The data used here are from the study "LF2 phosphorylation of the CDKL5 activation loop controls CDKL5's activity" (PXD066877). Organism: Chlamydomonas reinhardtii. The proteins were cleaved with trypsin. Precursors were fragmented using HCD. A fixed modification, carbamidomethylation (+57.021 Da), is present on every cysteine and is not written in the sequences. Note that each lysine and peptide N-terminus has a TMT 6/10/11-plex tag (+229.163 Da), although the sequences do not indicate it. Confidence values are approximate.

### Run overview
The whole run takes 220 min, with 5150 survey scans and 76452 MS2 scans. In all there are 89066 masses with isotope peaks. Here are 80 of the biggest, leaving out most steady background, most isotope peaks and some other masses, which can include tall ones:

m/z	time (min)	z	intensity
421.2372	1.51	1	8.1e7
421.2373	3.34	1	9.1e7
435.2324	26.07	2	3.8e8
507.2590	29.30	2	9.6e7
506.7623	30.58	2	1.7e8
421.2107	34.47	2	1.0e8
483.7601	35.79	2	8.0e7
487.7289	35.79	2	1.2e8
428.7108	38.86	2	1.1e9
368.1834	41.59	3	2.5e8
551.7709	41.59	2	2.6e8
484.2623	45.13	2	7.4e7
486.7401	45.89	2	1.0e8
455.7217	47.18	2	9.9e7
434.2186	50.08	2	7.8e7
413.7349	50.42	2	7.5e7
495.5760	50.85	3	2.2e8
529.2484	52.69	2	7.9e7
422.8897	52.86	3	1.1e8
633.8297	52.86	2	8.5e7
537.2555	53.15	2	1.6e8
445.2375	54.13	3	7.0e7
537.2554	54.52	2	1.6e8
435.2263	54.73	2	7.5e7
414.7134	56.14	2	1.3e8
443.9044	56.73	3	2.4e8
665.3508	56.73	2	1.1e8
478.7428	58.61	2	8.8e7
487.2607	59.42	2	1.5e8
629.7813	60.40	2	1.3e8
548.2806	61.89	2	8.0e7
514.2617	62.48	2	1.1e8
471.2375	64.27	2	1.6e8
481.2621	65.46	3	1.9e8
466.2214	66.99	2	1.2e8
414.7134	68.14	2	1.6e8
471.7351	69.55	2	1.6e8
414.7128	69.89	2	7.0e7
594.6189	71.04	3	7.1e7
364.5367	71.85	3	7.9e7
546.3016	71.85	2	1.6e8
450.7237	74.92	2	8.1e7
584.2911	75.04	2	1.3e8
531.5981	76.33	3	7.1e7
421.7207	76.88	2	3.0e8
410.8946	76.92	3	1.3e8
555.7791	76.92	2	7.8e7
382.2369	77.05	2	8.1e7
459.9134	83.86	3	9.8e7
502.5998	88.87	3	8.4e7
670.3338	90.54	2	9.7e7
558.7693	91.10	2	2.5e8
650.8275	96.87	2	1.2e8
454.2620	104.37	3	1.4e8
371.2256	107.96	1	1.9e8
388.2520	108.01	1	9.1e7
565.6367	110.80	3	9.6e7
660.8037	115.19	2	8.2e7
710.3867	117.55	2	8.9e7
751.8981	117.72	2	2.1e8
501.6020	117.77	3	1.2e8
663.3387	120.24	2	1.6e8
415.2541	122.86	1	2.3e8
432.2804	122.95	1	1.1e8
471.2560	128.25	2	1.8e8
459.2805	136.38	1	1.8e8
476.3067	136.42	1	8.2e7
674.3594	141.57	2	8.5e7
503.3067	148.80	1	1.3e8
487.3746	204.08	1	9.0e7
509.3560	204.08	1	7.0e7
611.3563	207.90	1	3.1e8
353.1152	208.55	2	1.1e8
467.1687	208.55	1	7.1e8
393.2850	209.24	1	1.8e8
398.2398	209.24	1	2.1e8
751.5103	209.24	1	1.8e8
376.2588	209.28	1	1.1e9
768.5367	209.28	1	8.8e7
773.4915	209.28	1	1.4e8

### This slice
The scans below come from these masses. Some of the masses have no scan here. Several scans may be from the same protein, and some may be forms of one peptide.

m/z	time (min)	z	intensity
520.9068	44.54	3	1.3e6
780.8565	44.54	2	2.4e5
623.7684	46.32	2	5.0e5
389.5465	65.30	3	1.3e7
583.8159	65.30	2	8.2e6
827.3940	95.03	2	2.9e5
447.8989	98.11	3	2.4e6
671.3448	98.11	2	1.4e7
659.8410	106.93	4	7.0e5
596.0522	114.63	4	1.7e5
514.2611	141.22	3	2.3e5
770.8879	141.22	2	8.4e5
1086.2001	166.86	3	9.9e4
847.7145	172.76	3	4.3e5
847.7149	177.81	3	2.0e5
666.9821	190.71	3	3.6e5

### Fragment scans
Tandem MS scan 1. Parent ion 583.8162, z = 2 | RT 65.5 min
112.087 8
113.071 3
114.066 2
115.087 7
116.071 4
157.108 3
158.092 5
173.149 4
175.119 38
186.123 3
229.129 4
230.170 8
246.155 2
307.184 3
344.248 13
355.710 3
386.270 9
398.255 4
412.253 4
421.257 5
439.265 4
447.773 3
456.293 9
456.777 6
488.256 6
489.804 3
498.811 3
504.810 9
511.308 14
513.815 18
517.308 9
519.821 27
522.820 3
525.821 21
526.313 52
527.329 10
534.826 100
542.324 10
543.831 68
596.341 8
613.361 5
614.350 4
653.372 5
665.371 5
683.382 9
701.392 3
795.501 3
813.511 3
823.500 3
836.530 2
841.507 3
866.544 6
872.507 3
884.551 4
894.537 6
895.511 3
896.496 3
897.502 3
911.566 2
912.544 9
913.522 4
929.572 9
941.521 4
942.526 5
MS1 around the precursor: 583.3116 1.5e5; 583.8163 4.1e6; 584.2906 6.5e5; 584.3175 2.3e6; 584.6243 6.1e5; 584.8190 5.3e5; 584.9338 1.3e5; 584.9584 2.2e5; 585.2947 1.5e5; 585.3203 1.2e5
Annotation:
175.12 y(1)+ +R
246.16 y(2)+ +A
456.29 y(4)+ +PL
527.33 y(5)+ +A
386.27 b(1)+ +R
157.11 y(1)-H2O+
158.09 y(1)-NH3+
229.13 y(2)-NH3+
439.27 y(4)-NH3+
683.38 y(7)-H3PO4+
542.32 b(3)-H3PO4+
613.36 b(4)-H3PO4+
307.18 b(4)-H3PO4++
355.71 b(5)-H3PO4++
823.50 b(6)-H3PO4+
412.25 b(6)-H3PO4++
894.54 b(7)-H3PO4+
447.77 b(7)-H3PO4++
534.83 parent-H3PO4++
112.09 immonium R-NH3
230.17 intact tag
Best candidate: RSS[Phospho]APLAR
Confidence in the match: 60%
Runners-up: RS[Phospho]SAPLAR, probability 35%
The peaks do not settle the modification site.
Protein: Uncharacterized protein (CHLRE_04g228550v5, A0A2K3DUU5)

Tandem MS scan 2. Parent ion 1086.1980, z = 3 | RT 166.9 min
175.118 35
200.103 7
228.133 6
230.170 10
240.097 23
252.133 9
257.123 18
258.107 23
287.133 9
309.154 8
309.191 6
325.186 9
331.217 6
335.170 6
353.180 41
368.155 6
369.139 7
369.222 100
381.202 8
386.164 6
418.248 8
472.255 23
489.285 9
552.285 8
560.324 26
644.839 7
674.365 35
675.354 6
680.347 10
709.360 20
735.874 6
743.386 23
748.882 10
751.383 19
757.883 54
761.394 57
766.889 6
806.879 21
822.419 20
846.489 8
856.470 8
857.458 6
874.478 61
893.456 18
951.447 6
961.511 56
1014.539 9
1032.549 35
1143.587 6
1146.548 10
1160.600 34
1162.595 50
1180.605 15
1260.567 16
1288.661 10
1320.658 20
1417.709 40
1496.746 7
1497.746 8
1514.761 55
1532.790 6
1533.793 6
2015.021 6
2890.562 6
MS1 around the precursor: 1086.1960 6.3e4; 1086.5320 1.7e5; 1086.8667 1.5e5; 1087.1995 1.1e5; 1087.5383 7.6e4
Annotation:
175.12 y(1)+ +R
369.22 y(3)+ +PP
1260.57 y(14)+
806.88 y(18)++
331.22 b(1)+ +T
418.25 b(2)+ +S
489.29 b(3)+ +A
560.32 b(4)+ +A
674.37 b(5)+ +N
761.39 b(6)+ +S
874.48 b(7)+ +L
961.51 b(8)+ +S
1032.55 b(9)+ +A
1160.60 b(10)+ +Q
1288.66 b(11)+ +Q
1417.71 b(12)+ +E
552.29 y(6)-H3PO4+
680.35 y(8)-H3PO4+
751.38 y(9)-H3PO4+
822.42 y(10)-H3PO4+
893.46 y(11)-H3PO4+
1162.60 y(14)-H3PO4+
1320.66 y(16)-H3PO4+
709.36 y(17)-H3PO4++
1514.76 y(18)-H3PO4+
757.88 y(18)-H3PO4++
743.39 b(6)-H2O+
856.47 b(7)-H2O+
857.46 b(7)-NH3+
1014.54 b(9)-H2O+
1143.59 b(10)-NH3+
846.49 a(7)+
200.10 internal AQ
228.13 internal VQ
240.10 internal QE-H2O
252.13 internal PPG
257.12 internal QQ
258.11 internal QE
287.13 internal SAQ
325.19 internal VQP
353.18 internal PPGT
368.16 internal QQE-H2O
386.16 internal QQE
230.17 intact tag
Best candidate: TSAANSLSAQQEVQPPGTPTAAAAGAGGS[Phospho]PPR
Confidence in the match: 99%
Protein: Uncharacterized protein (CHLRE_04g228550v5, A0A2K3DUU5)

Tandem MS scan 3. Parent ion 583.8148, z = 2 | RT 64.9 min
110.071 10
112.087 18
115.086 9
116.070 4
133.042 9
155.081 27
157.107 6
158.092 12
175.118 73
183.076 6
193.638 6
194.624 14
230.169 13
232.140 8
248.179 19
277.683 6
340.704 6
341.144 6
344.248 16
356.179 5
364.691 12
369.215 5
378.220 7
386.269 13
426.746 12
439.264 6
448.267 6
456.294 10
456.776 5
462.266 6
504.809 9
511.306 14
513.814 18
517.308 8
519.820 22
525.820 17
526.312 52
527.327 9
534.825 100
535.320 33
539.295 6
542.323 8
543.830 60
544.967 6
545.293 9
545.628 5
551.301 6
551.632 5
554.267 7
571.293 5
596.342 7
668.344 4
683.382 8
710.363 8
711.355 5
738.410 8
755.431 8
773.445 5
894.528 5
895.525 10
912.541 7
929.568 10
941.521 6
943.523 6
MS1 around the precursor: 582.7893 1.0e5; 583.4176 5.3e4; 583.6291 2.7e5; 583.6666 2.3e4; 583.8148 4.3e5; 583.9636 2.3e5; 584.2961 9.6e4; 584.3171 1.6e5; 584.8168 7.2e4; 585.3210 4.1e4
Annotation:
175.12 y(1)+ +R
456.29 y(4)+ +PLA
527.33 y(5)+ +A
386.27 b(1)+ +R
157.11 y(1)-H2O+
158.09 y(1)-NH3+
439.26 y(4)-NH3+
683.38 y(7)-H3PO4+
542.32 b(3)-H3PO4+
894.53 b(7)-H3PO4+
534.83 parent-H3PO4++
112.09 immonium R-NH3
230.17 intact tag
Best candidate: RSS[Phospho]APLAR
Confidence in the match: 75%
Runners-up: RS[Phospho]SAPLAR, probability 20%
The peaks do not settle the modification site.
Protein: Uncharacterized protein (CHLRE_04g228550v5, A0A2K3DUU5)

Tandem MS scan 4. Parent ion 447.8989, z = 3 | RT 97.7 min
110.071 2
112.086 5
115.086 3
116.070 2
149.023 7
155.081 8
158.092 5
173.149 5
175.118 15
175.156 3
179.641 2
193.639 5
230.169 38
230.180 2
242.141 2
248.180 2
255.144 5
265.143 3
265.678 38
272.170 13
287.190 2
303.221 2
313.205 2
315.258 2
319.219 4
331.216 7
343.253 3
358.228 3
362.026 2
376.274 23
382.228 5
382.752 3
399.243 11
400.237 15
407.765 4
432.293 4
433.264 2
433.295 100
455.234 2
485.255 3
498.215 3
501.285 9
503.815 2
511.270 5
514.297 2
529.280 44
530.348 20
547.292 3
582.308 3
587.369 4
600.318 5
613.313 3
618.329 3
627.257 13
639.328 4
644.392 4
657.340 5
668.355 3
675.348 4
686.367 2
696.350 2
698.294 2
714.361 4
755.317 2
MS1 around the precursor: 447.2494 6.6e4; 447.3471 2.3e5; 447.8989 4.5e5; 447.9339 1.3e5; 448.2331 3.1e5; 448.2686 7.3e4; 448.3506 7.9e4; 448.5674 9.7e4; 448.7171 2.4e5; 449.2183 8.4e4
Annotation:
376.27 y(1)+ +K
433.30 y(2)+ +G
530.35 y(3)+ +P
265.68 y(3)++
587.37 y(4)+ +G
644.39 y(5)+ +G
331.22 b(1)+ +T
498.22 b(2)+ +S[Phospho]
627.26 b(3)+ +E
698.29 b(4)+ +A
755.32 b(5)+ +G
400.24 b(2)-H3PO4+
529.28 b(3)-H3PO4+
600.32 b(4)-H3PO4+
657.34 b(5)-H3PO4+
714.36 b(6)-H3PO4+
303.22 a(1)+
155.08 internal GP
230.17 intact tag
Best candidate: TS[Phospho]EAGGPGK
Confidence in the match: 95%
Protein: Uncharacterized protein (CHLRE_04g228550v5, A0A2K3DUU5)

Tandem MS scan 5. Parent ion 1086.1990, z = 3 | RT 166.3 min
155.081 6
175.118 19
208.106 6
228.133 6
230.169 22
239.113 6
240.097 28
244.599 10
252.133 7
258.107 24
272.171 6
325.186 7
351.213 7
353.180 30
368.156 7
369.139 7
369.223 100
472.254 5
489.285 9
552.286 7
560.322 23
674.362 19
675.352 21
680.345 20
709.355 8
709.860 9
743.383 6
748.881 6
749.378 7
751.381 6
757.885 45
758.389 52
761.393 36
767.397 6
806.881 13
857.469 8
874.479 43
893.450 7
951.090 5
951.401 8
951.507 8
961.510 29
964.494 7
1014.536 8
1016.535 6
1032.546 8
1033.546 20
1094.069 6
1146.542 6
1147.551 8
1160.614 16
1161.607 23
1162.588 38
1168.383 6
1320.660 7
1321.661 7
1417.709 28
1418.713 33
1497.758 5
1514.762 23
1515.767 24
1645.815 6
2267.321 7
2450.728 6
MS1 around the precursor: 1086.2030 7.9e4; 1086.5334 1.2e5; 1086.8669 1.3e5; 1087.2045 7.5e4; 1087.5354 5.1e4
The same precursor as scan 2. The peaks in common include scan 2's b(7)+, b(8)+, b(9)+, b(10)+, b(12)+, y(1)+, y(3)+ and y(18)++.
Annotation:
175.12 y(1)+ +R
272.17 y(2)+ +P
369.22 y(3)+ +P
806.88 y(18)++
489.29 b(3)+ +TSA
560.32 b(4)+ +A
674.36 b(5)+ +N
761.39 b(6)+ +S
874.48 b(7)+ +L
961.51 b(8)+ +S
1032.55 b(9)+ +A
1160.61 b(10)+ +Q
1417.71 b(12)+ +QE
351.21 y(3)-H2O+
552.29 y(6)-H3PO4+
680.35 y(8)-H3PO4+
751.38 y(9)-H3PO4+
893.45 y(11)-H3PO4+
964.49 y(12)-H3PO4+
1162.59 y(14)-H3PO4+
1320.66 y(16)-H3PO4+
709.36 y(17)-H3PO4++
1514.76 y(18)-H3PO4+
757.89 y(18)-H3PO4++
743.38 b(6)-H2O+
1014.54 b(9)-H2O+
155.08 internal PG
228.13 internal VQ
240.10 internal QE-H2O
252.13 internal PPG
258.11 internal QE
325.19 internal VQP
353.18 internal PPGT
230.17 intact tag
709.86 y(17)-H3PO4++ isotope
758.39 y(18)-H3PO4++ isotope
1321.66 y(16)-H3PO4+ isotope
1418.71 b(12)+ isotope
1515.77 y(18)-H3PO4+ isotope
Best candidate: TSAANSLSAQQEVQPPGTPTAAAAGAGGS[Phospho]PPR
Confidence in the match: 99%
Protein: Uncharacterized protein (CHLRE_04g228550v5, A0A2K3DUU5)

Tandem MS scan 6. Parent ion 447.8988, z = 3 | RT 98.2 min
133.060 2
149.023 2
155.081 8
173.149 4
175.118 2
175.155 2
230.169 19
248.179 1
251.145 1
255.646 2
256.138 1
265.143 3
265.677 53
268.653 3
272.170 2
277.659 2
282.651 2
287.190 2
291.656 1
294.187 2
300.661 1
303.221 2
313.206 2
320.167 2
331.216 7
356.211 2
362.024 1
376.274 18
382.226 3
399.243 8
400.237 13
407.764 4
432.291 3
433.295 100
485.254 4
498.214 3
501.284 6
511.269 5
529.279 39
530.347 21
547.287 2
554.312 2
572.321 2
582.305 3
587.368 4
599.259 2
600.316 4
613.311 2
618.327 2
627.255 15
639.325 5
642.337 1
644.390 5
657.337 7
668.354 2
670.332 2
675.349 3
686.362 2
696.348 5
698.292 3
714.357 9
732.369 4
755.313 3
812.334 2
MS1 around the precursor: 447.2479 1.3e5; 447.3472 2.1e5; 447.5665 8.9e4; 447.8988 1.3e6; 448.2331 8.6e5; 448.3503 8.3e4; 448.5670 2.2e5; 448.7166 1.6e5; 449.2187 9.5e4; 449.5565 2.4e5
Same precursor as scan 4. Recurring here: scan 4's b(4)+, b(5)+, y(1)+, y(2)+, y(3)+, y(3)++, y(4)+ and y(5)+.
Annotation:
376.27 y(1)+ +K
433.30 y(2)+ +G
530.35 y(3)+ +P
265.68 y(3)++
587.37 y(4)+ +G
294.19 y(4)++
644.39 y(5)+ +G
331.22 b(1)+ +T
498.21 b(2)+ +S[Phospho]
627.26 b(3)+ +E
698.29 b(4)+ +A
755.31 b(5)+ +G
812.33 b(6)+ +G
400.24 b(2)-H3PO4+
529.28 b(3)-H3PO4+
600.32 b(4)-H3PO4+
657.34 b(5)-H3PO4+
714.36 b(6)-H3PO4+
303.22 a(1)+
599.26 a(3)+
155.08 internal GP
230.17 intact tag
Best candidate: TS[Phospho]EAGGPGK
Confidence in the match: 95%
Protein: Uncharacterized protein (CHLRE_04g228550v5, A0A2K3DUU5)

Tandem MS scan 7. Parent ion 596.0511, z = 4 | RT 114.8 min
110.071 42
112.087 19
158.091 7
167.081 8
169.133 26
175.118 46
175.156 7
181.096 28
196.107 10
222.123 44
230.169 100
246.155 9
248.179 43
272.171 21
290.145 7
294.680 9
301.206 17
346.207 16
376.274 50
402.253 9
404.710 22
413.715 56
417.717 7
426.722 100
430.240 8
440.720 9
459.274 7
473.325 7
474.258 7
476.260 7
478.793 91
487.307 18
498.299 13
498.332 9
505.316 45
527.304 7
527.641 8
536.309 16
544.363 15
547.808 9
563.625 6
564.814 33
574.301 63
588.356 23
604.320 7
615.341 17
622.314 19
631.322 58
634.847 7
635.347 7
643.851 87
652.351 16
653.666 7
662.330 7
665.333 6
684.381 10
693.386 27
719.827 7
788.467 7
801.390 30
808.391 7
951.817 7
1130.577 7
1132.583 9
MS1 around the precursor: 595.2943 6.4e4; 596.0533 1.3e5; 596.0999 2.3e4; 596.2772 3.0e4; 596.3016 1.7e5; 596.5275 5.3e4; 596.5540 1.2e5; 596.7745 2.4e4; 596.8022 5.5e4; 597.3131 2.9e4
Annotation:
175.12 y(1)+ +R
272.17 y(2)+ +P
478.79 y(8)++
536.31 y(9)++ +D
564.81 y(10)++ +G
615.34 y(11)++ +T
643.85 y(12)++ +G
693.39 y(13)++ +V
301.21 b(1)+ +A
402.25 b(2)+ +T
459.27 b(3)+ +G
574.30 b(4)+ +D
631.32 b(5)+ +G
158.09 y(1)-NH3+
527.30 y(9)-H2O++
634.85 y(12)-H2O++
684.38 y(13)-H2O++
801.39 b(7)-H3PO4+
112.09 immonium R-NH3
230.17 intact tag
635.35 y(12)-H2O++ isotope
Best candidate: ATGDGTS[Phospho]PVGTGDGAGAAKPR
Confidence in the match: 90%
Runners-up: ATGDGT[Phospho]SPVGTGDGAGAAKPR, probability 10%
The peaks do not settle the modification site.
Protein: Uncharacterized protein (CHLRE_04g228550v5, A0A2K3DUU5)

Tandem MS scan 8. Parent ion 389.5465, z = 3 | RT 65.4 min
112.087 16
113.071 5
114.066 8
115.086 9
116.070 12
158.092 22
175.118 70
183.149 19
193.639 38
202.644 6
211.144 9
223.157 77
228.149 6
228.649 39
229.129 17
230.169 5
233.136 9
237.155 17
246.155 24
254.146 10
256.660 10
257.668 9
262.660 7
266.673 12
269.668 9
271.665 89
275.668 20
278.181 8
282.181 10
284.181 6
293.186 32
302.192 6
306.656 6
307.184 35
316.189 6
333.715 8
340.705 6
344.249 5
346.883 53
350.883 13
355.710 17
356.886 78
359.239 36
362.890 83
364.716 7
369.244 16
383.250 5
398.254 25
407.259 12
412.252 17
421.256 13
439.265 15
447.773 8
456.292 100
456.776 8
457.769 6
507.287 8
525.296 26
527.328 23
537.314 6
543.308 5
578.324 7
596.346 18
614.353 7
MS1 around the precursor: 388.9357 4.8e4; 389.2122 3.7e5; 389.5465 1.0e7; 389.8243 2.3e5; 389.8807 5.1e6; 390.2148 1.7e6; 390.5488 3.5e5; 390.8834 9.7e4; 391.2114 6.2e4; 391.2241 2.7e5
Annotation:
175.12 y(1)+ +R
246.16 y(2)+ +A
359.24 y(3)+ +L
456.29 y(4)+ +P
228.65 y(4)++
527.33 y(5)+ +A
193.64 b(1)++ +R
237.16 b(2)++ +S
158.09 y(1)-NH3+
229.13 y(2)-NH3+
439.27 y(4)-NH3+
596.35 y(6)-H3PO4+
228.15 b(2)-H2O++
271.67 b(3)-H3PO4++
307.18 b(4)-H3PO4++
355.71 b(5)-H3PO4++
412.25 b(6)-H3PO4++
447.77 b(7)-H3PO4++
356.89 parent-H3PO4+++
183.15 internal PL-CO
211.14 internal PL
282.18 internal APL
112.09 immonium R-NH3
230.17 intact tag
Best candidate: RSS[Phospho]APLAR
Confidence in the match: 75%
Runners-up: RS[Phospho]SAPLAR, probability 20%
The peaks do not settle the modification site.
Protein: Uncharacterized protein (CHLRE_04g228550v5, A0A2K3DUU5)

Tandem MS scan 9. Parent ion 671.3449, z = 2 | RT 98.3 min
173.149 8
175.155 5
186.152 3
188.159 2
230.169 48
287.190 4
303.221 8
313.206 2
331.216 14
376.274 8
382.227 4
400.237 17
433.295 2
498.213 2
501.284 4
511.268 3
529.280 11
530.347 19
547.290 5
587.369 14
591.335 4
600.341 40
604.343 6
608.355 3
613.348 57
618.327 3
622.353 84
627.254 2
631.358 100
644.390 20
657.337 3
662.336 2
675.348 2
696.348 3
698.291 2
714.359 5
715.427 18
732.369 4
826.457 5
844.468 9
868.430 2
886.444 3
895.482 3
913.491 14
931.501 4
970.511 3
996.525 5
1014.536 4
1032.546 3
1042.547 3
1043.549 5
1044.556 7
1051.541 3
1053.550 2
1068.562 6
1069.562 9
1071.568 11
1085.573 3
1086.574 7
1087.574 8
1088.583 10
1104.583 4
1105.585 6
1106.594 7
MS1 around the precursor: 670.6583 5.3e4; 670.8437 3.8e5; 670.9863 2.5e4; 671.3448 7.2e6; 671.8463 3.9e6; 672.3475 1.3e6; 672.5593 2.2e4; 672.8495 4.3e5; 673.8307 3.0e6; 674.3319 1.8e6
Same neutral mass as scan 4, at another charge. Recurring here: that scan's b(2)+, b(3)+, b(4)+, y(1)+, y(2)+, y(3)+, y(4)+ and y(5)+.
Annotation:
376.27 y(1)+ +K
433.30 y(2)+ +G
530.35 y(3)+ +P
587.37 y(4)+ +G
644.39 y(5)+ +G
715.43 y(6)+ +A
844.47 y(7)+ +E
331.22 b(1)+ +T
498.21 b(2)+ +S[Phospho]
627.25 b(3)+ +E
698.29 b(4)+ +A
826.46 y(7)-H2O+
913.49 y(8)-H3PO4+
400.24 b(2)-H3PO4+
529.28 b(3)-H3PO4+
657.34 b(5)-H3PO4+
714.36 b(6)-H3PO4+
868.43 b(8)-H3PO4+
303.22 a(1)+
622.35 parent-H3PO4++
662.34 parent-H2O++
230.17 intact tag
Best candidate: TS[Phospho]EAGGPGK
Confidence in the match: 98%
Protein: Uncharacterized protein (CHLRE_04g228550v5, A0A2K3DUU5)

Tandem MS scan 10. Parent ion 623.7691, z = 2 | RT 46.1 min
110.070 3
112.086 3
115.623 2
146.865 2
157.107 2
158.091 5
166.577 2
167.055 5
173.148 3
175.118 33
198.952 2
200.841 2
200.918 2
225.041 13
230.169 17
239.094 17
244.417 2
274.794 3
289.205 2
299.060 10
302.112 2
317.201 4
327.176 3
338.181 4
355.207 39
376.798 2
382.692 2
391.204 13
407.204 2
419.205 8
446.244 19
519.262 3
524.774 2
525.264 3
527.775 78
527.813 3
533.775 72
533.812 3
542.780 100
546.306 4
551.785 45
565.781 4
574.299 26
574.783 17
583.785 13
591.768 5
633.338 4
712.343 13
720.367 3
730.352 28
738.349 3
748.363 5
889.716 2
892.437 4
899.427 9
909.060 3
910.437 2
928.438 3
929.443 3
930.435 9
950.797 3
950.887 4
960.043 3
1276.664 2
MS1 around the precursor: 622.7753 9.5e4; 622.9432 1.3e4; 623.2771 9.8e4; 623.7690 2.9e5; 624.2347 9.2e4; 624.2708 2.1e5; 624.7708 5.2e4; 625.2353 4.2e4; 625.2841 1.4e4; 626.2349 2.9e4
Annotation:
175.12 y(1)+ +R
419.21 y(3)+ +PM[Oxidation]
317.20 b(1)+ +S
446.24 b(2)+ +E
574.30 b(3)+ +Q
157.11 y(1)-H2O+
158.09 y(1)-NH3+
355.21 y(3)-CH4SO+
730.35 b(5)-H3PO4+
289.21 a(1)+
546.31 a(3)+
574.78 parent-H3PO4++
591.77 parent-CH4SO++
112.09 immonium R-NH3
230.17 intact tag
Best candidate: SEQSS[Phospho]PM[Oxidation]R
Confidence in the match: 35%
Runners-up: SEQS[Phospho]SPM[Oxidation]R, probability 5%
The peaks do not settle the modification site.
Protein: Uncharacterized protein (CHLRE_04g228550v5, A0A2K3DUU5), if the peptide is right

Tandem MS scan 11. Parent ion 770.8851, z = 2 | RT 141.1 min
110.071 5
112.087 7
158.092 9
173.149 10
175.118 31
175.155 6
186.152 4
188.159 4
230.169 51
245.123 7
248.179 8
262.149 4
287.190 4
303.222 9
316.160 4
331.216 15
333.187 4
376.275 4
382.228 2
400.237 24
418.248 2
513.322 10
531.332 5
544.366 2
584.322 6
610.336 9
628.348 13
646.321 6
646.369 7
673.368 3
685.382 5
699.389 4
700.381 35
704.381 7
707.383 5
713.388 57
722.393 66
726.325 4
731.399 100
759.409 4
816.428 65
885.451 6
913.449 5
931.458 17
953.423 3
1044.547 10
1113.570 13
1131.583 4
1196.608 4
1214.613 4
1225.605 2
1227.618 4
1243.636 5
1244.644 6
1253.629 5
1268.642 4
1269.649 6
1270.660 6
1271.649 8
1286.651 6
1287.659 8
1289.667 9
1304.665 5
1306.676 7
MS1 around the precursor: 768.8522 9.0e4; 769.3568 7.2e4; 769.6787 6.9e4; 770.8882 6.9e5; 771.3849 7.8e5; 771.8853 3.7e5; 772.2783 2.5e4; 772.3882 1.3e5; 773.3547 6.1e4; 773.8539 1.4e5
Annotation:
175.12 y(1)+ +R
262.15 y(2)+ +S
333.19 y(3)+ +A
646.32 y(8)+
759.41 y(9)+ +L
816.43 y(10)+ +G
331.22 b(1)+ +T
158.09 y(1)-NH3+
245.12 y(2)-NH3+
316.16 y(3)-NH3+
913.45 y(11)-NH3+
400.24 b(2)-H3PO4+
513.32 b(3)-H3PO4+
303.22 a(1)+
112.09 immonium R-NH3
230.17 intact tag
Best candidate: TS[Phospho]LNGLGGGAAASR
Confidence in the match: 99%
Protein: Uncharacterized protein (CHLRE_04g228550v5, A0A2K3DUU5)

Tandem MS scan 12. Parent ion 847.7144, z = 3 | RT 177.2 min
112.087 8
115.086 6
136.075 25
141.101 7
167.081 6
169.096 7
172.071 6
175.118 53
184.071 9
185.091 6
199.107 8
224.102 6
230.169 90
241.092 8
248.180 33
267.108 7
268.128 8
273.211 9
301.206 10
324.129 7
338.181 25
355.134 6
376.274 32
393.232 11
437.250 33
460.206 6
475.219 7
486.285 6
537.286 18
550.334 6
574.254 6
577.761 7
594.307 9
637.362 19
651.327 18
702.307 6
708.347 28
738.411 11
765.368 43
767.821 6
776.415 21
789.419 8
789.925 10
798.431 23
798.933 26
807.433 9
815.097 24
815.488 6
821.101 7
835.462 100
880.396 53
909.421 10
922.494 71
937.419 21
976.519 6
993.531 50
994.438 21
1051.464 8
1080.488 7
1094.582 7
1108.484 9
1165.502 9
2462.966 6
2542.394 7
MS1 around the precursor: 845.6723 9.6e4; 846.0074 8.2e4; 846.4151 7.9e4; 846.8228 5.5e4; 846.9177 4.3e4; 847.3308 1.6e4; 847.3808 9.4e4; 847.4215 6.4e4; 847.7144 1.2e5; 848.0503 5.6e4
Annotation:
175.12 y(1)+ +R
338.18 y(2)+ +Y
437.25 y(3)+ +V
550.33 y(4)+ +L
637.36 y(5)+ +S
738.41 y(6)+ +T
835.46 y(7)+ +P
922.49 y(8)+ +S
993.53 y(9)+ +A
1094.58 y(10)+ +T
393.23 b(1)+ +Y
537.29 b(3)+ +GS
594.31 b(4)+ +G
651.33 b(5)+ +G
708.35 b(6)+ +G
765.37 b(7)+ +G
880.40 b(8)+ +N[Deamidated]
937.42 b(9)+ +G
994.44 b(10)+ +G
1051.46 b(11)+ +G
1108.48 b(12)+ +G
1165.50 b(13)+ +G
909.42 a(9)+
1080.49 a(12)+
167.08 internal SP-H2O
172.07 internal GGG
185.09 internal SP
199.11 internal PT
112.09 immonium R-NH3
136.08 immonium Y
230.17 intact tag
Best candidate: YGSGGGGN[Deamidated]GGGGGGS[Phospho]GTASPTSLVYR selected as M+1
Confidence in the match: 90%
Protein: Uncharacterized protein (CHLRE_04g228550v5, A0A2K3DUU5)

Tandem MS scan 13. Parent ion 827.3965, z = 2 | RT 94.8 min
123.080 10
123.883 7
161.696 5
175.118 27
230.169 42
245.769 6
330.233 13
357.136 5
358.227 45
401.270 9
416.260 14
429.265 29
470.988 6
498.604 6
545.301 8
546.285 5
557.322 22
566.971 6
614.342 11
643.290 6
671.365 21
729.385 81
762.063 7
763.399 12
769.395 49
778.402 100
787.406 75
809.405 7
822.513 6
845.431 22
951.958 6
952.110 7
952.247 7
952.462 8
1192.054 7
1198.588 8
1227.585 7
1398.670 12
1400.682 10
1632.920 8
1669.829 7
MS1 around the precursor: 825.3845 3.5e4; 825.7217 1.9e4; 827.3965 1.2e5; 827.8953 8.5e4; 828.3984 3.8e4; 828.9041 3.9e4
Annotation:
175.12 y(1)+ +R
416.26 y(3)+ +QL
545.30 y(4)+ +E
729.39 y(6)+ +PS
358.23 b(1)+ +Q
429.27 b(2)+ +A
557.32 b(3)+ +Q
614.34 b(4)+ +G
671.37 b(5)+ +G
330.23 a(1)+
401.27 a(2)+
778.40 parent-H3PO4++
230.17 intact tag
Best candidate: QAQGGSS[Phospho]PSEQLR
Confidence in the match: 75%
Runners-up: QAQGGS[Phospho]SPSEQLR, probability 15%
The peaks do not settle the modification site.
Protein: Uncharacterized protein (CHLRE_04g228550v5, A0A2K3DUU5)

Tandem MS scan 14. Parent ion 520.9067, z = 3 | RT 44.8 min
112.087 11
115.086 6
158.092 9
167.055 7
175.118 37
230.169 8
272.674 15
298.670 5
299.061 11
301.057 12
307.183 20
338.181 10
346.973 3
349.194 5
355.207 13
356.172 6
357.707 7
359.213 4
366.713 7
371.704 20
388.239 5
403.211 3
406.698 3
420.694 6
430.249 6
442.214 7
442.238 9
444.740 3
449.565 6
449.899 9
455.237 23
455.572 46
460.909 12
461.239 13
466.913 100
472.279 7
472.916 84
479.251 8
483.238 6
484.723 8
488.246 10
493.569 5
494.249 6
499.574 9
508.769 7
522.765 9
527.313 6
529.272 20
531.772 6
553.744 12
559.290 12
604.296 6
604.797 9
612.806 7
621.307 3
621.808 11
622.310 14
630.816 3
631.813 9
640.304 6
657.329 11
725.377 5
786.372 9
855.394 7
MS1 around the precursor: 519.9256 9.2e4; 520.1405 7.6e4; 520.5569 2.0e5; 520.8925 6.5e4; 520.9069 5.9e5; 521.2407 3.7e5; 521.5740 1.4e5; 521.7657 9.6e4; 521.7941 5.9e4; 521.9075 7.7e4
Annotation:
175.12 y(1)+ +R
388.24 b(2)+ +GT
272.67 b(3)++ +R
356.17 b(4)++ +S[Phospho]
420.69 b(5)++ +E
484.72 b(6)++ +Q
158.09 y(1)-NH3+
355.21 y(3)-CH4SO+
442.24 y(4)-CH4SO+
529.27 y(5)-CH4SO+
657.33 y(6)-CH4SO+
786.37 y(7)-CH4SO+
527.31 b(3)-NH3+
307.18 b(4)-H3PO4++
371.70 b(5)-H3PO4++
479.25 b(7)-H3PO4++
522.77 b(8)-H3PO4++
488.25 parent-H3PO4+++
499.57 parent-CH4SO+++
112.09 immonium R-NH3
230.17 intact tag
Best candidate: GTRS[Phospho]EQSSPM[Oxidation]R
Confidence in the match: 99%
Protein: Uncharacterized protein (CHLRE_04g228550v5, A0A2K3DUU5)

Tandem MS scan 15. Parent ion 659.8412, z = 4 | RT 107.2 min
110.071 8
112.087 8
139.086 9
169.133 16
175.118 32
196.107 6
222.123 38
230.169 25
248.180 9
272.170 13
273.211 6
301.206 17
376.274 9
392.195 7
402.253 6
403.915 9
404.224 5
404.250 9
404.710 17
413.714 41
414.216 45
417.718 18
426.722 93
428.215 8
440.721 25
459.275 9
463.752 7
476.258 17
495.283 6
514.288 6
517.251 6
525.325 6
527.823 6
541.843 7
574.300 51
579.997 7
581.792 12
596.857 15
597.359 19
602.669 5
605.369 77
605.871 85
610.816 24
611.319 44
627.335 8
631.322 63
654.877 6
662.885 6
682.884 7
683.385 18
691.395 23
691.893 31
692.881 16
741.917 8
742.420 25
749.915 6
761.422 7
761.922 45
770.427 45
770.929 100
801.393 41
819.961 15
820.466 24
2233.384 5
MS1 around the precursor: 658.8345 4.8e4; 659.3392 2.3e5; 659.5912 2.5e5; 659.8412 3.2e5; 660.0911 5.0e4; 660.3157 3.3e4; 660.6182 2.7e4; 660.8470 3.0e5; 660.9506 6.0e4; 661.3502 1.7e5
Annotation:
175.12 y(1)+ +R
272.17 y(2)+ +P
525.33 y(4)+ +PR
605.37 y(10)++
403.92 y(10)+++
662.89 y(11)++ +D
691.40 y(12)++ +G
741.92 y(13)++ +T
770.43 y(14)++ +G
819.96 y(15)++ +V
301.21 b(1)+ +A
402.25 b(2)+ +T
459.28 b(3)+ +G
574.30 b(4)+ +D
631.32 b(5)+ +G
596.86 y(10)-NH3++
682.88 y(12)-NH3++
761.42 y(14)-H2O++
761.92 y(14)-NH3++
801.39 b(7)-H3PO4+
273.21 a(1)+
112.09 immonium R-NH3
230.17 intact tag
404.25 y(10)+++ isotope
597.36 y(10)-NH3++ isotope
605.87 y(10)++ isotope
683.39 y(12)-NH3++ isotope
691.89 y(12)++ isotope
742.42 y(13)++ isotope
770.93 y(14)++ isotope
820.47 y(15)++ isotope
Best candidate: ATGDGTS[Phospho]PVGTGDGAGAAKPRPR selected as M+2
Confidence in the match: 85%
Runners-up: ATGDGT[Phospho]SPVGTGDGAGAAKPRPR selected as M+2, probability 10%
The peaks do not settle the modification site.
Protein: Uncharacterized protein (CHLRE_04g228550v5, A0A2K3DUU5)

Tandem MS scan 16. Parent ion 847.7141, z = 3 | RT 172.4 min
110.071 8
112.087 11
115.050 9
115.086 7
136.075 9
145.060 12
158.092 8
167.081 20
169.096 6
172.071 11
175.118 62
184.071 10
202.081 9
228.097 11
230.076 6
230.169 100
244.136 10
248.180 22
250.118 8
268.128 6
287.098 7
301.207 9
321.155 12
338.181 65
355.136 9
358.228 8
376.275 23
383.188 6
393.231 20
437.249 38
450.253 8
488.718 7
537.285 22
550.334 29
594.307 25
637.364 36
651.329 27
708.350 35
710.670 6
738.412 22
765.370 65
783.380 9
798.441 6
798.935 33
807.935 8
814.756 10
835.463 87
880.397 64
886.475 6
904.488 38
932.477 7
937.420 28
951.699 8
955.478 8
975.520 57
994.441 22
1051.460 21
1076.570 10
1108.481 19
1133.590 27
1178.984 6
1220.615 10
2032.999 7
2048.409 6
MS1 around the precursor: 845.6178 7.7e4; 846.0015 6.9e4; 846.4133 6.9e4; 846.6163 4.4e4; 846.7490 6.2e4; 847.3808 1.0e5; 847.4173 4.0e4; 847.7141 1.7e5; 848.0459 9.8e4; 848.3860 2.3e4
Annotation:
175.12 y(1)+ +R
338.18 y(2)+ +Y
437.25 y(3)+ +V
550.33 y(4)+ +L
637.36 y(5)+ +S
738.41 y(6)+ +T
835.46 y(7)+ +P
393.23 b(1)+ +Y
450.25 b(2)+ +G
537.29 b(3)+ +S
594.31 b(4)+ +G
651.33 b(5)+ +G
708.35 b(6)+ +G
765.37 b(7)+ +G
880.40 b(8)+ +N[Deamidated]
937.42 b(9)+ +G
994.44 b(10)+ +G
1051.46 b(11)+ +G
1108.48 b(12)+ +G
158.09 y(1)-NH3+
321.16 y(2)-NH3+
904.49 y(8)-H2O+
975.52 y(9)-H2O+
1076.57 y(10)-H2O+
1133.59 y(11)-H2O+
1220.62 y(12)-H3PO4+
115.05 internal GG
145.06 internal GS
172.07 internal GGG
184.07 internal GSG-H2O
202.08 internal GSG
230.08 internal GGN[Deamidated]
287.10 internal GGGN[Deamidated]
112.09 immonium R-NH3
136.08 immonium Y
230.17 intact tag
Best candidate: YGSGGGGN[Deamidated]GGGGGGS[Phospho]GTASPTSLVYR selected as M+1
Confidence in the match: 90%
Protein: Uncharacterized protein (CHLRE_04g228550v5, A0A2K3DUU5)

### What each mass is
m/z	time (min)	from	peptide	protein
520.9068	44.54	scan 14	GTRS[Phospho]EQSSPM[Oxidation]R	Uncharacterized protein (A0A2K3DUU5)
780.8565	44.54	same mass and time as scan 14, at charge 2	GTRS[Phospho]EQSSPM[Oxidation]R	Uncharacterized protein (A0A2K3DUU5)
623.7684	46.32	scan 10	SEQSS[Phospho]PM[Oxidation]R (only a guess)	Uncharacterized protein (A0A2K3DUU5), if the peptide is right
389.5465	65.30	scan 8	RSS[Phospho]APLAR (site uncertain)	Uncharacterized protein (A0A2K3DUU5)
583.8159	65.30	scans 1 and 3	RSS[Phospho]APLAR (site uncertain)	Uncharacterized protein (A0A2K3DUU5)
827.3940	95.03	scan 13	QAQGGSS[Phospho]PSEQLR (site uncertain)	Uncharacterized protein (A0A2K3DUU5)
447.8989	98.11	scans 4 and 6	TS[Phospho]EAGGPGK	Uncharacterized protein (A0A2K3DUU5)
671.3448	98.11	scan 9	TS[Phospho]EAGGPGK	Uncharacterized protein (A0A2K3DUU5)
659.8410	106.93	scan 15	ATGDGTS[Phospho]PVGTGDGAGAAKPRPR selected as M+2 (site uncertain)	Uncharacterized protein (A0A2K3DUU5)
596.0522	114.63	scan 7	ATGDGTS[Phospho]PVGTGDGAGAAKPR (site uncertain)	Uncharacterized protein (A0A2K3DUU5)
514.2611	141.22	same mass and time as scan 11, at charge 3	TS[Phospho]LNGLGGGAAASR	Uncharacterized protein (A0A2K3DUU5)
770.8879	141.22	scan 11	TS[Phospho]LNGLGGGAAASR	Uncharacterized protein (A0A2K3DUU5)
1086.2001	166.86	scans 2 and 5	TSAANSLSAQQEVQPPGTPTAAAAGAGGS[Phospho]PPR	Uncharacterized protein (A0A2K3DUU5)
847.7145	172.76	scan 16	YGSGGGGN[Deamidated]GGGGGGS[Phospho]GTASPTSLVYR selected as M+1	Uncharacterized protein (A0A2K3DUU5)
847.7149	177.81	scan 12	YGSGGGGN[Deamidated]GGGGGGS[Phospho]GTASPTSLVYR selected as M+1	Uncharacterized protein (A0A2K3DUU5)
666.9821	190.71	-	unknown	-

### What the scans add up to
- Scans 1, 2, 3, 4, 5, 6, 7, 8, 9, 11, 12, 13, 14, 15 and 16: 9 peptides of Uncharacterized protein (CHLRE_04g228550v5, A0A2K3DUU5). These scans cover residues 1445-1467, 2469-2500, 2840-2850, 2870-2883, 3225-3237, 3304-3329 and 3637-3653 of its 3679 residues. Scan 10 may belong here too.